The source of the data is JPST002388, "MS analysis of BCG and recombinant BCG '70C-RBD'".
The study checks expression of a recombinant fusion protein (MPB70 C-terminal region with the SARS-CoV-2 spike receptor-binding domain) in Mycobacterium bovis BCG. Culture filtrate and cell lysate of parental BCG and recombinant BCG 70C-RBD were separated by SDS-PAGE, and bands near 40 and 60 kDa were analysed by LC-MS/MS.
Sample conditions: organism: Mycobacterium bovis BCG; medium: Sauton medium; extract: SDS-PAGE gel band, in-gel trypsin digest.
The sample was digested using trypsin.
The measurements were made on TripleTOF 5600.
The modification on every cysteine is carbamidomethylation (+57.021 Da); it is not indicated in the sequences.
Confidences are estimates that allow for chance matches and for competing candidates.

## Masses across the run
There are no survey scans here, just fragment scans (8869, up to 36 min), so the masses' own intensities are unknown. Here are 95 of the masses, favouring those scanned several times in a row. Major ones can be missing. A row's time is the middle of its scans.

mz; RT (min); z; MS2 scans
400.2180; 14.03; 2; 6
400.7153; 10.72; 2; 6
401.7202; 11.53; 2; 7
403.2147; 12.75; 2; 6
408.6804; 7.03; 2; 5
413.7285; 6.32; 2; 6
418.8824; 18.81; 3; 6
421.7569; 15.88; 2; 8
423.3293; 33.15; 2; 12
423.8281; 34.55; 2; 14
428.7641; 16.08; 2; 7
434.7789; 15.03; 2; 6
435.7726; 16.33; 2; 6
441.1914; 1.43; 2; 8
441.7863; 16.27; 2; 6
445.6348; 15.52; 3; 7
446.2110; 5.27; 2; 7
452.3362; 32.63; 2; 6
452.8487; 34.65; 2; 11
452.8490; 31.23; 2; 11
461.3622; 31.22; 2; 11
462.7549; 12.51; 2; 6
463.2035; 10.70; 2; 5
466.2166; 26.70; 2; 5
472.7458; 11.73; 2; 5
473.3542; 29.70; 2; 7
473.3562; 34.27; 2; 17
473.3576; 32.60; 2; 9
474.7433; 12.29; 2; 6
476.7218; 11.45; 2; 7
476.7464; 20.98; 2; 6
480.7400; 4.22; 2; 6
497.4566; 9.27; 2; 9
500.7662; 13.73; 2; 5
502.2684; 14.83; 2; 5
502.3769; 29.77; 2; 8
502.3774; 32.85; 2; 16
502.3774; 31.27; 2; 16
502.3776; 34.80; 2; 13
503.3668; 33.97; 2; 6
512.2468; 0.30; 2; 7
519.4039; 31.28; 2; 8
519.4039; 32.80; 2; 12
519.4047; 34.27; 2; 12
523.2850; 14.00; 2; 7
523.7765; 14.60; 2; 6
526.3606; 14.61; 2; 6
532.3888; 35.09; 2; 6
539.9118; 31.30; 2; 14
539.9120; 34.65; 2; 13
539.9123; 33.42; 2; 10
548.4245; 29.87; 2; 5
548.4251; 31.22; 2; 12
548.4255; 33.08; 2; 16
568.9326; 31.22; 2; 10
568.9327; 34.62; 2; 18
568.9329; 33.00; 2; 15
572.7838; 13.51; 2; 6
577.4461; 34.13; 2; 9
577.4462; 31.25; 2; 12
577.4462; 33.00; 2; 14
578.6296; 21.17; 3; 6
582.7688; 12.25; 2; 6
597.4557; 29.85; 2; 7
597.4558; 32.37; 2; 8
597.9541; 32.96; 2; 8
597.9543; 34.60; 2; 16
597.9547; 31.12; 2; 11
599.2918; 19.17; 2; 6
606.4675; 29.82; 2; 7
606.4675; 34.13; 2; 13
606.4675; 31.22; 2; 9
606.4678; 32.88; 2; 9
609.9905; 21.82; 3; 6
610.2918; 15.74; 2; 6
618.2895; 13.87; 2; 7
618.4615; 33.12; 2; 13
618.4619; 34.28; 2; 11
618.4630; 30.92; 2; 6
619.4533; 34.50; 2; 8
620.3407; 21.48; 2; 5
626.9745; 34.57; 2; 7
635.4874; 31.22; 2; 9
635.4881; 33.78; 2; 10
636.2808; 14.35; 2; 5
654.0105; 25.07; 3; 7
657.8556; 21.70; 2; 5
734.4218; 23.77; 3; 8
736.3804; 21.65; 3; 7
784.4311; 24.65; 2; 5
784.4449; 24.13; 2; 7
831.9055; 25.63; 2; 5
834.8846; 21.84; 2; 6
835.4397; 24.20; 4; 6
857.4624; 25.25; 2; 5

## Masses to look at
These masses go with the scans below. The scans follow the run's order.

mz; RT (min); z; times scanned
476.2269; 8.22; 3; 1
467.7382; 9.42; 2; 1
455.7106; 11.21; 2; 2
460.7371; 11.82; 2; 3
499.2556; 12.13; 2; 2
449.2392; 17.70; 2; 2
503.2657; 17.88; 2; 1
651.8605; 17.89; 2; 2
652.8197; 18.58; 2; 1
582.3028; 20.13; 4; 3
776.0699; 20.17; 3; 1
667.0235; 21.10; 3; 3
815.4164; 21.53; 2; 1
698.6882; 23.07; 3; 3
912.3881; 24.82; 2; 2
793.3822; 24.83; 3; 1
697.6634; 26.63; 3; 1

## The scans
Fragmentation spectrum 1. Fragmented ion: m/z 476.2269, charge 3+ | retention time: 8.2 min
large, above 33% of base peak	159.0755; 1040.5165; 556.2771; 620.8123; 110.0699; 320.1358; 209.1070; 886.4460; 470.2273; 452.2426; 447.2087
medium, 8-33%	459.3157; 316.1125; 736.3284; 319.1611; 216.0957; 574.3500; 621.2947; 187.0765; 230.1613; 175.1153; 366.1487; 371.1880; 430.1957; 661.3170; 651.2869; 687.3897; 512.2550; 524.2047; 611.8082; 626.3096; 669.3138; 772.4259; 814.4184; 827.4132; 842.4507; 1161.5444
Best match: DAEAHAEEDRKR
Reliability: 99%
Ion assignments: 110.0699 -> immonium H, 159.0755 -> a2, 230.1613 -> y3^2+, 316.1125 -> b3, 452.2426 -> y7^2+, 459.3157 -> y3, 470.2273 -> p-H2O^3+, 512.2550 -> y8-NH3^2+, 524.2047 -> b5, 556.2771 -> y9^2+, 574.3500 -> y4, 611.8082 -> y10-H2O^2+, 620.8123 -> y10^2+, 814.4184 -> y6-H2O, 886.4460 -> y7-NH3, 1040.5165 -> y8

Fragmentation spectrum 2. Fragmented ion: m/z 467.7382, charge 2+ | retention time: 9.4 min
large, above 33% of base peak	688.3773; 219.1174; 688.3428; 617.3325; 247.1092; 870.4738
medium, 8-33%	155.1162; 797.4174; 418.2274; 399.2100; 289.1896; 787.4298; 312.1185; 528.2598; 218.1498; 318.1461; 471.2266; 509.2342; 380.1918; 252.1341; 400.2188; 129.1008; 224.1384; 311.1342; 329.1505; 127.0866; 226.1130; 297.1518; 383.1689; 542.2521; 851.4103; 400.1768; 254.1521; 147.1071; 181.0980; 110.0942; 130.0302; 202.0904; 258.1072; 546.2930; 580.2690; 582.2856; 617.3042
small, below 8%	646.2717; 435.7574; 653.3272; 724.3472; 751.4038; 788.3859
Best match: M[+15.9949]VAAQEAAK
Reliability: 99%
Ion assignments: 129.1008 -> y1-H2O, 218.1498 -> y2, 219.1174 -> a2, 247.1092 -> b2, 254.1521 -> b3-CH4SO, 289.1896 -> y3, 318.1461 -> b3, 400.2188 -> y4-H2O, 418.2274 -> y4, 546.2930 -> y5, 582.2856 -> b6-CH4SO, 617.3325 -> y6, 653.3272 -> b7-CH4SO, 787.4298 -> y8

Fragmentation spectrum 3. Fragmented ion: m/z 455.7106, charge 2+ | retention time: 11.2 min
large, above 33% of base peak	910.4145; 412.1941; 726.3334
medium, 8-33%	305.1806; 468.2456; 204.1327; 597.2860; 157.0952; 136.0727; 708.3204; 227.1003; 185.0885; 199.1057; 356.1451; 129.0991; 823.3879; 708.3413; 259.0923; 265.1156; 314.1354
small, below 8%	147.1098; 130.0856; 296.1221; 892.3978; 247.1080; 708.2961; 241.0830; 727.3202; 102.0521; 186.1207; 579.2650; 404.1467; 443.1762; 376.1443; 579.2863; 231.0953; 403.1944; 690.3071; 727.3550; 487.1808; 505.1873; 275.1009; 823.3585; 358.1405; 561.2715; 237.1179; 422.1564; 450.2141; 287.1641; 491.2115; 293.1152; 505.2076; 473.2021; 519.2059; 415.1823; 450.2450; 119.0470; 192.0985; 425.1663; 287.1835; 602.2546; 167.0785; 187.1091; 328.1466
Best match: SPEEYTGK
Reliability: 99%
Ion assignments: 130.0856 -> y1-NH3, 157.0952 -> a2, 167.0785 -> b2-H2O, 185.0885 -> b2, 187.1091 -> y2-NH3, 199.1057 -> internal PE-CO, 204.1327 -> y2, 227.1003 -> internal PE, 231.0953 -> internal EE-CO, 241.0830 -> internal EE-H2O, 247.1080 -> internal YT-H2O, 259.0923 -> internal EE, 265.1156 -> internal YT, 296.1221 -> b3-H2O, 305.1806 -> y3, 314.1354 -> b3, 356.1451 -> internal PEE, 403.1944 -> y7-H2O^2+, 404.1467 -> internal EEY-H2O, 412.1941 -> y7^2+, 415.1823 -> a4, 422.1564 -> internal EEY, 425.1663 -> b4-H2O, 443.1762 -> b4, 468.2456 -> y4, 519.2059 -> internal PEEY, 579.2863 -> y5-H2O, 597.2860 -> y5, 708.3204 -> y6-H2O, 726.3334 -> y6, 823.3879 -> y7, 910.4145 -> p

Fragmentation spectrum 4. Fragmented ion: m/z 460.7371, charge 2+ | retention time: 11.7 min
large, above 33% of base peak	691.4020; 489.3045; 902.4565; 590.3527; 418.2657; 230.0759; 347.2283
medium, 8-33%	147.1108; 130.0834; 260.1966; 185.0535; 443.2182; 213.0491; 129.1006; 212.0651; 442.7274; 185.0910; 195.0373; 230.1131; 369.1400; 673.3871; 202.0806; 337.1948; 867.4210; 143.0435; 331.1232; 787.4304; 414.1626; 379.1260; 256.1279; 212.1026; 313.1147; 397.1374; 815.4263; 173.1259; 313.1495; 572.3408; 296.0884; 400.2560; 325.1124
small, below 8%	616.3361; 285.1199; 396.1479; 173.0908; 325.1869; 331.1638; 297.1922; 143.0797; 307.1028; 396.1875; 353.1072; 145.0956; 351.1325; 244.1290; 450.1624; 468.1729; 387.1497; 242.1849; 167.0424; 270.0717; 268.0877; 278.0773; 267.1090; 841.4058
Best match: DNTTAASLK
Reliability: 99%
Ion assignments: 129.1006 -> y1-H2O, 143.0797 -> internal AA, 145.0956 -> internal TA-CO, 147.1108 -> y1, 173.0908 -> internal TA, 202.0806 -> a2, 212.0651 -> b2-H2O, 212.1026 -> internal AAS-H2O, 213.0491 -> b2-NH3, 230.0759 -> b2, 230.1131 -> internal AAS, 242.1849 -> y2-H2O, 244.1290 -> internal TAA, 260.1966 -> y2, 313.1147 -> b3-H2O, 331.1232 -> b3, 331.1638 -> internal TAAS, 337.1948 -> y7-H2O^2+, 347.2283 -> y3, 400.2560 -> y4-H2O, 414.1626 -> b4-H2O, 418.2657 -> y4, 489.3045 -> y5, 572.3408 -> y6-H2O, 590.3527 -> y6, 673.3871 -> y7-H2O, 691.4020 -> y7, 787.4304 -> y8-H2O

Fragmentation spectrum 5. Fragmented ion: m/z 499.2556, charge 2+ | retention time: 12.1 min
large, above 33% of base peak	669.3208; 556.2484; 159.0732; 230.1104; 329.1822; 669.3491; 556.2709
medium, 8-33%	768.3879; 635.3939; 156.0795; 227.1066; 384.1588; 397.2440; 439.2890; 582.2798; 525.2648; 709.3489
Best match: TGAVIGSNAAH
Reliability: 85%
Ion assignments: 156.0795 -> y1, 159.0732 -> b2, 230.1104 -> b3, 329.1822 -> b4, 556.2484 -> y6, 669.3208 -> y7, 768.3879 -> y8

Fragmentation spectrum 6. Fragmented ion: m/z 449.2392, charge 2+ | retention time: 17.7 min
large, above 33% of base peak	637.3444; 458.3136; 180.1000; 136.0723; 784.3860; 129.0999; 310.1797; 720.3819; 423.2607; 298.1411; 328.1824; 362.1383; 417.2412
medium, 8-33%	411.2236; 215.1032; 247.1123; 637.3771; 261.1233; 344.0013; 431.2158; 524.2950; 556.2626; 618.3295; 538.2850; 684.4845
Best match: LM[+15.9949]VDLYK
Reliability: 99%
Ion assignments: 129.0999 -> y1-H2O, 136.0723 -> immonium Y, 261.1233 -> b2, 310.1797 -> y2, 328.1824 -> internal VDL, 362.1383 -> internal M[+15.9949]VD, 411.2236 -> b4-CH4SO, 417.2412 -> p-CH4SO^2+, 423.2607 -> y3, 538.2850 -> y4, 637.3444 -> y5, 784.3860 -> y6

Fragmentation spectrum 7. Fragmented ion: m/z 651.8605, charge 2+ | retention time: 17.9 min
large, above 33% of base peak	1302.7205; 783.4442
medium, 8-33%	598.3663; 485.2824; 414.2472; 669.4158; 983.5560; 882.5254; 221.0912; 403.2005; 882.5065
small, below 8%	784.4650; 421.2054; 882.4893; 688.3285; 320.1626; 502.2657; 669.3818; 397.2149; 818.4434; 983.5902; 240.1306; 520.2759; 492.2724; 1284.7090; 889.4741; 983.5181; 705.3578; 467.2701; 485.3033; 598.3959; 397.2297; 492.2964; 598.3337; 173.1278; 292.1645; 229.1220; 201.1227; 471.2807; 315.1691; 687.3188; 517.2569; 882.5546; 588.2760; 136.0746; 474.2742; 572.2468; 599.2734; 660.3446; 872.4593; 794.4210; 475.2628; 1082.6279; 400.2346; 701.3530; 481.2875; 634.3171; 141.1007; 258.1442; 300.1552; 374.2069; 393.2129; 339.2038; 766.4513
Best match: YGVTVNAIAPAAR
Reliability: 99%
Ion assignments: 136.0746 -> immonium Y, 173.1278 -> internal VT-CO, 201.1227 -> internal VT, 221.0912 -> b2, 258.1442 -> internal GVT, 292.1645 -> a3, 320.1626 -> b3, 393.2129 -> a4, 397.2149 -> y4-NH3, 403.2005 -> b4-H2O, 414.2472 -> y4, 421.2054 -> b4, 485.2824 -> y5, 502.2657 -> b5-H2O, 520.2759 -> b5, 598.3663 -> y6, 634.3171 -> b6, 688.3285 -> b7-NH3, 705.3578 -> b7, 783.4442 -> y8, 818.4434 -> b8, 872.4593 -> b9-NH3, 882.5065 -> y9, 889.4741 -> b9, 983.5560 -> y10, 1082.6279 -> y11, 1302.7205 -> p

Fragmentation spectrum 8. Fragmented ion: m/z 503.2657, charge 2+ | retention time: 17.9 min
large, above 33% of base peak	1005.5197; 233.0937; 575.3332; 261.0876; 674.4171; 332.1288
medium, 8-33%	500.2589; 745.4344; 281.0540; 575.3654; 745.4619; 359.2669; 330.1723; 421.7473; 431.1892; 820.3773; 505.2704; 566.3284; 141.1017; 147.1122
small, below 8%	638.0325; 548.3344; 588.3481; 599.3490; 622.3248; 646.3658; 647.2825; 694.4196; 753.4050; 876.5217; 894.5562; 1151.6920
Best match: M[+31.9898]PAVTDLVK
Reliability: 90%
Ion assignments: 147.1122 -> y1, 233.0937 -> a2, 261.0876 -> b2, 332.1288 -> b3, 359.2669 -> y3, 421.7473 -> y8^2+, 431.1892 -> b4, 575.3332 -> y5, 647.2825 -> b6, 674.4171 -> y6, 745.4344 -> y7, 1005.5197 -> p

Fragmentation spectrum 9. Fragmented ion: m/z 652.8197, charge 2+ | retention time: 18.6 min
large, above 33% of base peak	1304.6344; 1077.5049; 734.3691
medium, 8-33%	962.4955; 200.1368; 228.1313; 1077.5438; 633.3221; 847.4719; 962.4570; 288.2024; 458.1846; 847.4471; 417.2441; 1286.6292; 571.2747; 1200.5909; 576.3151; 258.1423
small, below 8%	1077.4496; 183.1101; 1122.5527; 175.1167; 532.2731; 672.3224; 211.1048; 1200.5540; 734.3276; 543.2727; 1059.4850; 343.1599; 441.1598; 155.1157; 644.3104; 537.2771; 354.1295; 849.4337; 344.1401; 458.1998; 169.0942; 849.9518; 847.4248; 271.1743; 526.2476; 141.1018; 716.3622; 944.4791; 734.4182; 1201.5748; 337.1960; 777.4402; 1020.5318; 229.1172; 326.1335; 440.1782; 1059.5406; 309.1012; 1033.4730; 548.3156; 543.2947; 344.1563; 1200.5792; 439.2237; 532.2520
Best match: NLDDITTDEIR
Reliability: 99%
Ion assignments: 175.1167 -> y1, 200.1368 -> a2, 211.1048 -> b2-NH3, 228.1313 -> b2, 229.1172 -> internal LD, 271.1743 -> y2-NH3, 288.2024 -> y2, 326.1335 -> b3-NH3, 343.1599 -> b3, 417.2441 -> y3, 440.1782 -> b4-H2O, 441.1598 -> b4-NH3, 458.1846 -> b4, 532.2731 -> y4, 543.2727 -> a5, 571.2747 -> b5, 633.3221 -> y5, 644.3104 -> p-NH3^2+, 672.3224 -> b6, 716.3622 -> y6-H2O, 734.3691 -> y6, 847.4471 -> y7, 944.4791 -> y8-H2O, 962.4955 -> y8, 1059.4850 -> y9-H2O, 1077.5049 -> y9, 1304.6344 -> p

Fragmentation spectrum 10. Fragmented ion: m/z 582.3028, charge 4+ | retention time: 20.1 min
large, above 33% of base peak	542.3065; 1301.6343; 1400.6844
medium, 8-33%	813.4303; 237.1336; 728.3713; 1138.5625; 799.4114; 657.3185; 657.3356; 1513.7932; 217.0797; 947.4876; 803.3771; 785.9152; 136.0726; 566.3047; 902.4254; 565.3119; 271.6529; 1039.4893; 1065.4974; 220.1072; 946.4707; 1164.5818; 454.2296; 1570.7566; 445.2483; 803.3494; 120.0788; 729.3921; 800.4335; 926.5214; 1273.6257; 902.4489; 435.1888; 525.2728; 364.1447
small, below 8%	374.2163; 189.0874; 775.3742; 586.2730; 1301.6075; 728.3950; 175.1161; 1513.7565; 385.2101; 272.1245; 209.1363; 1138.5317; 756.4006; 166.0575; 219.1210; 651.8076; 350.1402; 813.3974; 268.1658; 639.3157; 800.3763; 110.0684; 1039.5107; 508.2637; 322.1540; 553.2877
Best match: VHPDHPGLGEVYVLGVDPAAQR
Reliability: 99%
Ion assignments: 110.0684 -> immonium H, 175.1161 -> y1, 209.1363 -> a2, 219.1210 -> b2-H2O, 237.1336 -> b2, 268.1658 -> internal PGL, 271.6529 -> y5^2+, 272.1245 -> internal GVD, 374.2163 -> y3, 385.2101 -> internal LGVD, 445.2483 -> y4, 454.2296 -> internal PGLGE, 525.2728 -> y5-NH3, 542.3065 -> y5, 586.2730 -> b5, 639.3157 -> y6-H2O, 657.3356 -> y6, 728.3950 -> y14-H2O^2+, 756.4006 -> y7, 785.9152 -> b15^2+, 813.4303 -> y8, 926.5214 -> y9, 1039.4893 -> b10, 1138.5625 -> b11, 1273.6257 -> a12, 1301.6343 -> b12, 1400.6844 -> b13, 1513.7932 -> b14

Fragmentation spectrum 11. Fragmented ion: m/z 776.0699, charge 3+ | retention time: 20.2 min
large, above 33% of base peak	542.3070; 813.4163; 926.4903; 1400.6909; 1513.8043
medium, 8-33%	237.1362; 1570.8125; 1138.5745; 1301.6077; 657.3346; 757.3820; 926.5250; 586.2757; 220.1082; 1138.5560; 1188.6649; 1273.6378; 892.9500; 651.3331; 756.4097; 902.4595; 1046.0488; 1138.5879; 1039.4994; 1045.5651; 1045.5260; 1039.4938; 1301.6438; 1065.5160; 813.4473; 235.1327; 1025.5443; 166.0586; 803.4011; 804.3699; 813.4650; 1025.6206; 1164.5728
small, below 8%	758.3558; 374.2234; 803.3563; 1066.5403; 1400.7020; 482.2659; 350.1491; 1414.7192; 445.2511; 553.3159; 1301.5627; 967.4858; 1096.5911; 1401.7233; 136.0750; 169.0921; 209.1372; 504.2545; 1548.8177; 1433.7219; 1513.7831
The same neutral mass as scan 10, at another charge and at about the same time. The peaks in common include scan 10's b12, b13, b14, y4, y5, y6, y7 and y8.
Best match: VHPDHPGLGEVYVLGVDPAAQR
Reliability: 99%
Ion assignments: 136.0750 -> immonium Y, 209.1372 -> a2, 237.1362 -> b2, 445.2511 -> y4, 542.3070 -> y5, 586.2757 -> b5, 657.3346 -> y6, 756.4097 -> y7, 757.3820 -> b14^2+, 813.4163 -> y8, 813.4473 -> y16-H2O^2+, 892.9500 -> b17^2+, 926.4903 -> y9, 1039.4938 -> b10, 1045.5260 -> y20^2+, 1138.5560 -> b11, 1273.6378 -> a12, 1301.6438 -> b12, 1400.6909 -> b13, 1513.7831 -> b14, 1570.8125 -> b15

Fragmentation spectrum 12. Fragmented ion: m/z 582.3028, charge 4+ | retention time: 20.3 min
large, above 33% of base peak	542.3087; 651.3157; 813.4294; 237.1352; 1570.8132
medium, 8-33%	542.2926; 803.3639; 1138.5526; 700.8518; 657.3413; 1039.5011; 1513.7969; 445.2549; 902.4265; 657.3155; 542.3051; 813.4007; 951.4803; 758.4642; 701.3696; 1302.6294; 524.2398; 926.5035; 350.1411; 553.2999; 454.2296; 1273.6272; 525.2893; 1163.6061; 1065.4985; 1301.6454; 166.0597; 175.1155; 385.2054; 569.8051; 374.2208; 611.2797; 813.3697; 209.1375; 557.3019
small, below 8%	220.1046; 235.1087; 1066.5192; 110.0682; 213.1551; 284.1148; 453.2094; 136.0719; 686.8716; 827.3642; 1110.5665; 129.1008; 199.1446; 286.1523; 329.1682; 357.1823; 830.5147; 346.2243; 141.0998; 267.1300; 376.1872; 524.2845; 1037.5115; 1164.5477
Same precursor as scan 10 and at about the same time. The peaks in common include scan 10's b14, y1, y3, y4, y5, y6, y8 and y9.
Best match: VHPDHPGLGEVYVLGVDPAAQR
Reliability: 99%
Ion assignments: 110.0682 -> b2-H2O^2+, 175.1155 -> y1, 209.1375 -> a2, 237.1352 -> b2, 286.1523 -> y2-NH3, 329.1682 -> y6^2+, 357.1823 -> y3-NH3, 374.2208 -> y3, 445.2549 -> y4, 454.2296 -> internal PGLGE, 524.2845 -> b15^3+, 525.2893 -> y5-NH3, 542.3051 -> y5, 553.2999 -> internal PGLGEV, 557.3019 -> b16^3+, 651.3157 -> b12^2+, 657.3413 -> y6, 700.8518 -> b13^2+, 813.4294 -> y8, 926.5035 -> y9, 1039.5011 -> b10, 1138.5526 -> b11, 1163.6061 -> p^2+, 1301.6454 -> b12, 1513.7969 -> b14, 1570.8132 -> b15

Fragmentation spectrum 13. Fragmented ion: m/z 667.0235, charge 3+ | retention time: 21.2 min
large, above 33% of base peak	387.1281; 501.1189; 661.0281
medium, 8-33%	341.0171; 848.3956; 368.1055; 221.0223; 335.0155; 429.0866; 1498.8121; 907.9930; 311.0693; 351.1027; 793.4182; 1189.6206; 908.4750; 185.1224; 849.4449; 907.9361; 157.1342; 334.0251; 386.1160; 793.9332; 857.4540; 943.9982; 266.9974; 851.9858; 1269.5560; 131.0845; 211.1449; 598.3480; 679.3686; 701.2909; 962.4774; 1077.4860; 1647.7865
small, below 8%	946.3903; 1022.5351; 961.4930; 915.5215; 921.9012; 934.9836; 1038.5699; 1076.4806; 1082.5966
Best match: LATQSPLVLDLAEEDEKK
Reliability: 90%
Ion assignments: 157.1342 -> a2, 661.0281 -> p-H2O^3+, 793.4182 -> y14^2+, 848.3956 -> y7, 857.4540 -> y15^2+, 934.9836 -> y17-NH3^2+, 961.4930 -> y8, 1038.5699 -> b10, 1498.8121 -> y13

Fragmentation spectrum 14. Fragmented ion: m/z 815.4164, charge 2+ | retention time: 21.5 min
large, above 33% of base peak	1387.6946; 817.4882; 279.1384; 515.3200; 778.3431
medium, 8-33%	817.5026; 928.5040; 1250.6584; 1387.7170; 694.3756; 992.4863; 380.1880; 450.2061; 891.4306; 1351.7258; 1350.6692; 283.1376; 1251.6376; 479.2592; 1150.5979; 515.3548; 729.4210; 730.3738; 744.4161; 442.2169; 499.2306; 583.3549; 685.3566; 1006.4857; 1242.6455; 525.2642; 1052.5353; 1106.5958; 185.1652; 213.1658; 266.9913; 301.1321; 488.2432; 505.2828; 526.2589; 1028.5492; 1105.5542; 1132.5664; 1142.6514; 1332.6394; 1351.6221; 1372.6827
Best match: ELPGGALTLVNDAGM[+15.9949]R
Reliability: 90%
Ion assignments: 283.1376 -> internal PGGA, 450.2061 -> y4, 525.2642 -> b6, 685.3566 -> y14-H2O^2+, 778.3431 -> y7, 891.4306 -> y8, 992.4863 -> y9, 1105.5542 -> y10, 1251.6376 -> b13, 1387.6946 -> y14

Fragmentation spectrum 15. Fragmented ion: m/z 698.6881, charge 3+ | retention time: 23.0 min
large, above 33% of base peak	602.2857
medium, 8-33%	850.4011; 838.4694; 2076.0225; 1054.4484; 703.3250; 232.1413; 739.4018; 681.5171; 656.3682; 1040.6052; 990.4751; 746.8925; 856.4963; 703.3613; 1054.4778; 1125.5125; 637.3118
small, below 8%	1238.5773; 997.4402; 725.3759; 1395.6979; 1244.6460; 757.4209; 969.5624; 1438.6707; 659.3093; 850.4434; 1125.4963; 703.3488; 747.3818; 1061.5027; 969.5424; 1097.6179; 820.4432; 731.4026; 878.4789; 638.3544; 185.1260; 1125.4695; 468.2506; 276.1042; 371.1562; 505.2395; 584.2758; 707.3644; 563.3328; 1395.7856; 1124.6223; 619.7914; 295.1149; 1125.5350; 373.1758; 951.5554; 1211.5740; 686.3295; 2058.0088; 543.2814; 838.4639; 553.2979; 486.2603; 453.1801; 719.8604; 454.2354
Best match: IATEAGITVIAGM[+15.9949]FTPTGDGR
Reliability: 99%
Ion assignments: 185.1260 -> b2, 232.1413 -> y2, 371.1562 -> internal PTGD, 453.1801 -> internal GM[+15.9949]FT, 468.2506 -> b5-H2O, 486.2603 -> b5, 505.2395 -> y5, 543.2814 -> b6, 584.2758 -> y6-H2O, 602.2857 -> y6, 619.7914 -> y12^2+, 637.3118 -> y19^3+, 638.3544 -> b7-H2O, 656.3682 -> b7, 703.3488 -> y7, 719.8604 -> y14^2+, 739.4018 -> b8-H2O, 757.4209 -> b8, 838.4694 -> b9-H2O, 850.4011 -> y8, 951.5554 -> b10-H2O, 969.5624 -> b10, 997.4402 -> y9, 1040.6052 -> b11, 1054.4484 -> y10, 1061.5027 -> y11-CH4SO, 1097.6179 -> b12, 1125.4963 -> y11, 1238.5773 -> y12, 1244.6460 -> b13

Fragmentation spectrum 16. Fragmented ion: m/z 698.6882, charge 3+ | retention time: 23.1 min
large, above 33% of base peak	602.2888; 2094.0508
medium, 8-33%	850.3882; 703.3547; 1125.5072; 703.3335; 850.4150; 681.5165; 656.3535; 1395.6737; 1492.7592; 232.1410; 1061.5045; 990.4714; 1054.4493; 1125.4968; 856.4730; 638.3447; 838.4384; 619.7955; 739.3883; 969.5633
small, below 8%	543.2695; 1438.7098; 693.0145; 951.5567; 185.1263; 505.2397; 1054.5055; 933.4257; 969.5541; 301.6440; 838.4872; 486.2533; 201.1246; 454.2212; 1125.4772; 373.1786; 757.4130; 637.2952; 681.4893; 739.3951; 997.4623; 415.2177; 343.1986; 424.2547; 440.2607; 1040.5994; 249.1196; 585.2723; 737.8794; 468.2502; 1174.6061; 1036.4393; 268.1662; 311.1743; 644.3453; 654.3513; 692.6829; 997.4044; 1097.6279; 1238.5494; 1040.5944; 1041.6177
The same precursor as scan 15 and at about the same time. The peaks in common include scan 15's y2, y5, y6, y7, y8, y10, y11 and y12^2+.
Best match: IATEAGITVIAGM[+15.9949]FTPTGDGR
Reliability: 99%
Ion assignments: 185.1263 -> b2, 201.1246 -> internal TV, 232.1410 -> y2, 268.1662 -> b3-H2O, 301.6440 -> y6^2+, 343.1986 -> internal AGIT, 415.2177 -> b4, 468.2502 -> b5-H2O, 486.2533 -> b5, 505.2397 -> y5, 543.2695 -> b6, 585.2723 -> y6-NH3, 602.2888 -> y6, 619.7955 -> y12^2+, 638.3447 -> b7-H2O, 656.3535 -> b7, 692.6829 -> p-H2O^3+, 693.0145 -> p-NH3^3+, 703.3335 -> y7, 739.3951 -> b8-H2O, 757.4130 -> b8, 850.4150 -> y8, 856.4730 -> b9, 951.5567 -> b10-H2O, 969.5633 -> b10, 1036.4393 -> y10-H2O, 1040.5994 -> b11, 1054.4493 -> y10, 1061.5045 -> y11-CH4SO, 1097.6279 -> b12, 1125.4968 -> y11, 1438.7098 -> y14, 1492.7592 -> b15, 2094.0508 -> p

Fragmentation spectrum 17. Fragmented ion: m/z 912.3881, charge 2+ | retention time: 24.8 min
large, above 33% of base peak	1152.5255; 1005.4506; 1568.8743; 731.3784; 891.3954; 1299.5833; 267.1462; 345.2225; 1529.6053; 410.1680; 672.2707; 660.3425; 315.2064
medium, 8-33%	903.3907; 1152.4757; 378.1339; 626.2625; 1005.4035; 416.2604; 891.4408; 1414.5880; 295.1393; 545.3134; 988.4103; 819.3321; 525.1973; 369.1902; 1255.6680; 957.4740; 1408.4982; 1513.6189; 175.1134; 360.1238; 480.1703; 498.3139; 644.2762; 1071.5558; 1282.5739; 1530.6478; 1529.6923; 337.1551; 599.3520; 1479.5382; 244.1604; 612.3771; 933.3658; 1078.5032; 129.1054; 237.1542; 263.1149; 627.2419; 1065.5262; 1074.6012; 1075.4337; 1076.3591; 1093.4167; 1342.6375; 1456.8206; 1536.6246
Best match: FFDDFFNCADEAGIR
Reliability: 99%
Ion assignments: 267.1462 -> a2, 295.1393 -> b2, 345.2225 -> y3, 410.1680 -> b3, 416.2604 -> y4, 525.1973 -> b4, 545.3134 -> y5, 660.3425 -> y6, 672.2707 -> b5, 731.3784 -> y7, 819.3321 -> b6, 891.3954 -> y8, 903.3907 -> p-H2O^2+, 933.3658 -> b7, 988.4103 -> y9-NH3, 1005.4506 -> y9, 1093.4167 -> b8, 1152.5255 -> y10, 1282.5739 -> y11-NH3, 1299.5833 -> y11, 1408.4982 -> b11, 1414.5880 -> y12, 1479.5382 -> b12, 1529.6053 -> y13

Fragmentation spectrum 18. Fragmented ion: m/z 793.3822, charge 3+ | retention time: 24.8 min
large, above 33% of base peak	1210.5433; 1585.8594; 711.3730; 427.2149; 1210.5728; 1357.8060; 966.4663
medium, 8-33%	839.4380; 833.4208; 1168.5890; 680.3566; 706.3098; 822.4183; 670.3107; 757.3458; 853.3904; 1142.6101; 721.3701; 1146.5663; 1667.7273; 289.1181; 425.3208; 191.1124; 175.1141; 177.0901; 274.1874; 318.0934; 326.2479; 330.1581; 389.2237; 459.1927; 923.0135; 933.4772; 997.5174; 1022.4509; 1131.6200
Best match: AIDPNSIGAVTEPM[+15.9949]LFEWTDR
Reliability: 90%
Ion assignments: 670.3107 -> y10^2+, 706.3098 -> y5, 711.3730 -> b7, 822.4183 -> b9-NH3, 839.4380 -> b9, 853.3904 -> y6, 966.4663 -> y7, 1146.5663 -> y9-CH4SO, 1168.5890 -> b12, 1210.5433 -> y9

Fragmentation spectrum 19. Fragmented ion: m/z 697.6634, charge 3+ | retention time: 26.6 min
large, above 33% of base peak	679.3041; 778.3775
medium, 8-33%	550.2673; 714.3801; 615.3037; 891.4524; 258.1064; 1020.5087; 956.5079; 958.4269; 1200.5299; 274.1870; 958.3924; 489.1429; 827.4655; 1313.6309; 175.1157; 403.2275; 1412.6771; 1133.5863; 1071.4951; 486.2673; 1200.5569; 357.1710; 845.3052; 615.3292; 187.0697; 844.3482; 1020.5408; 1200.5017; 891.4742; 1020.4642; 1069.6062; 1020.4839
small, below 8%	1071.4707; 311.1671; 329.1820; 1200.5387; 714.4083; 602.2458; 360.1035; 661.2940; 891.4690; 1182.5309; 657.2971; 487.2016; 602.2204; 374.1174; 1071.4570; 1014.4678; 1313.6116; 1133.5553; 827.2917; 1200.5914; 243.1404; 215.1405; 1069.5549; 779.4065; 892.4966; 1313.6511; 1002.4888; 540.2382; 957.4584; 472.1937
Best match: ADAVDDEELLELVEM[+15.9949]EVR
Reliability: 99%
Ion assignments: 175.1157 -> y1, 187.0697 -> b2, 258.1064 -> b3, 274.1870 -> y2, 329.1820 -> a4, 357.1710 -> b4, 360.1035 -> internal DDE, 374.1174 -> internal DEE, 403.2275 -> y3, 486.2673 -> y4-CH4SO, 487.2016 -> internal DEEL, 489.1429 -> internal DDEE, 550.2673 -> y4, 615.3037 -> y5-CH4SO, 615.3292 -> y10-NH3^2+, 661.2940 -> y5-H2O, 679.3041 -> y5, 714.3801 -> y6-CH4SO, 778.3775 -> y6, 827.2917 -> b8-H2O, 845.3052 -> b8, 891.4524 -> y7, 956.5079 -> y8-CH4SO, 958.3924 -> b9, 1002.4888 -> y8-H2O, 1020.5087 -> y8, 1071.4951 -> b10, 1133.5863 -> y9, 1182.5309 -> b11-H2O, 1200.5299 -> b11, 1313.6116 -> b12, 1412.6771 -> b13

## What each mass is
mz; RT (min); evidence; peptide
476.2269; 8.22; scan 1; DAEAHAEEDRKR
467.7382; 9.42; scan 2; M[+15.9949]VAAQEAAK
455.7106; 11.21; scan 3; SPEEYTGK
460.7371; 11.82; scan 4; DNTTAASLK
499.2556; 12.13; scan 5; TGAVIGSNAAH
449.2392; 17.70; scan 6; LM[+15.9949]VDLYK
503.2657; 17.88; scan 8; M[+31.9898]PAVTDLVK
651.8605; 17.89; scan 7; YGVTVNAIAPAAR
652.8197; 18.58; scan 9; NLDDITTDEIR
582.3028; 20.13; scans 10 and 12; VHPDHPGLGEVYVLGVDPAAQR
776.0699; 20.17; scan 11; VHPDHPGLGEVYVLGVDPAAQR
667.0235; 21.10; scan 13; LATQSPLVLDLAEEDEKK
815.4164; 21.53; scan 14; ELPGGALTLVNDAGM[+15.9949]R
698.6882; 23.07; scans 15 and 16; IATEAGITVIAGM[+15.9949]FTPTGDGR
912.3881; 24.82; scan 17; FFDDFFNCADEAGIR
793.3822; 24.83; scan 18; AIDPNSIGAVTEPM[+15.9949]LFEWTDR
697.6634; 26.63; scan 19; ADAVDDEELLELVEM[+15.9949]EVR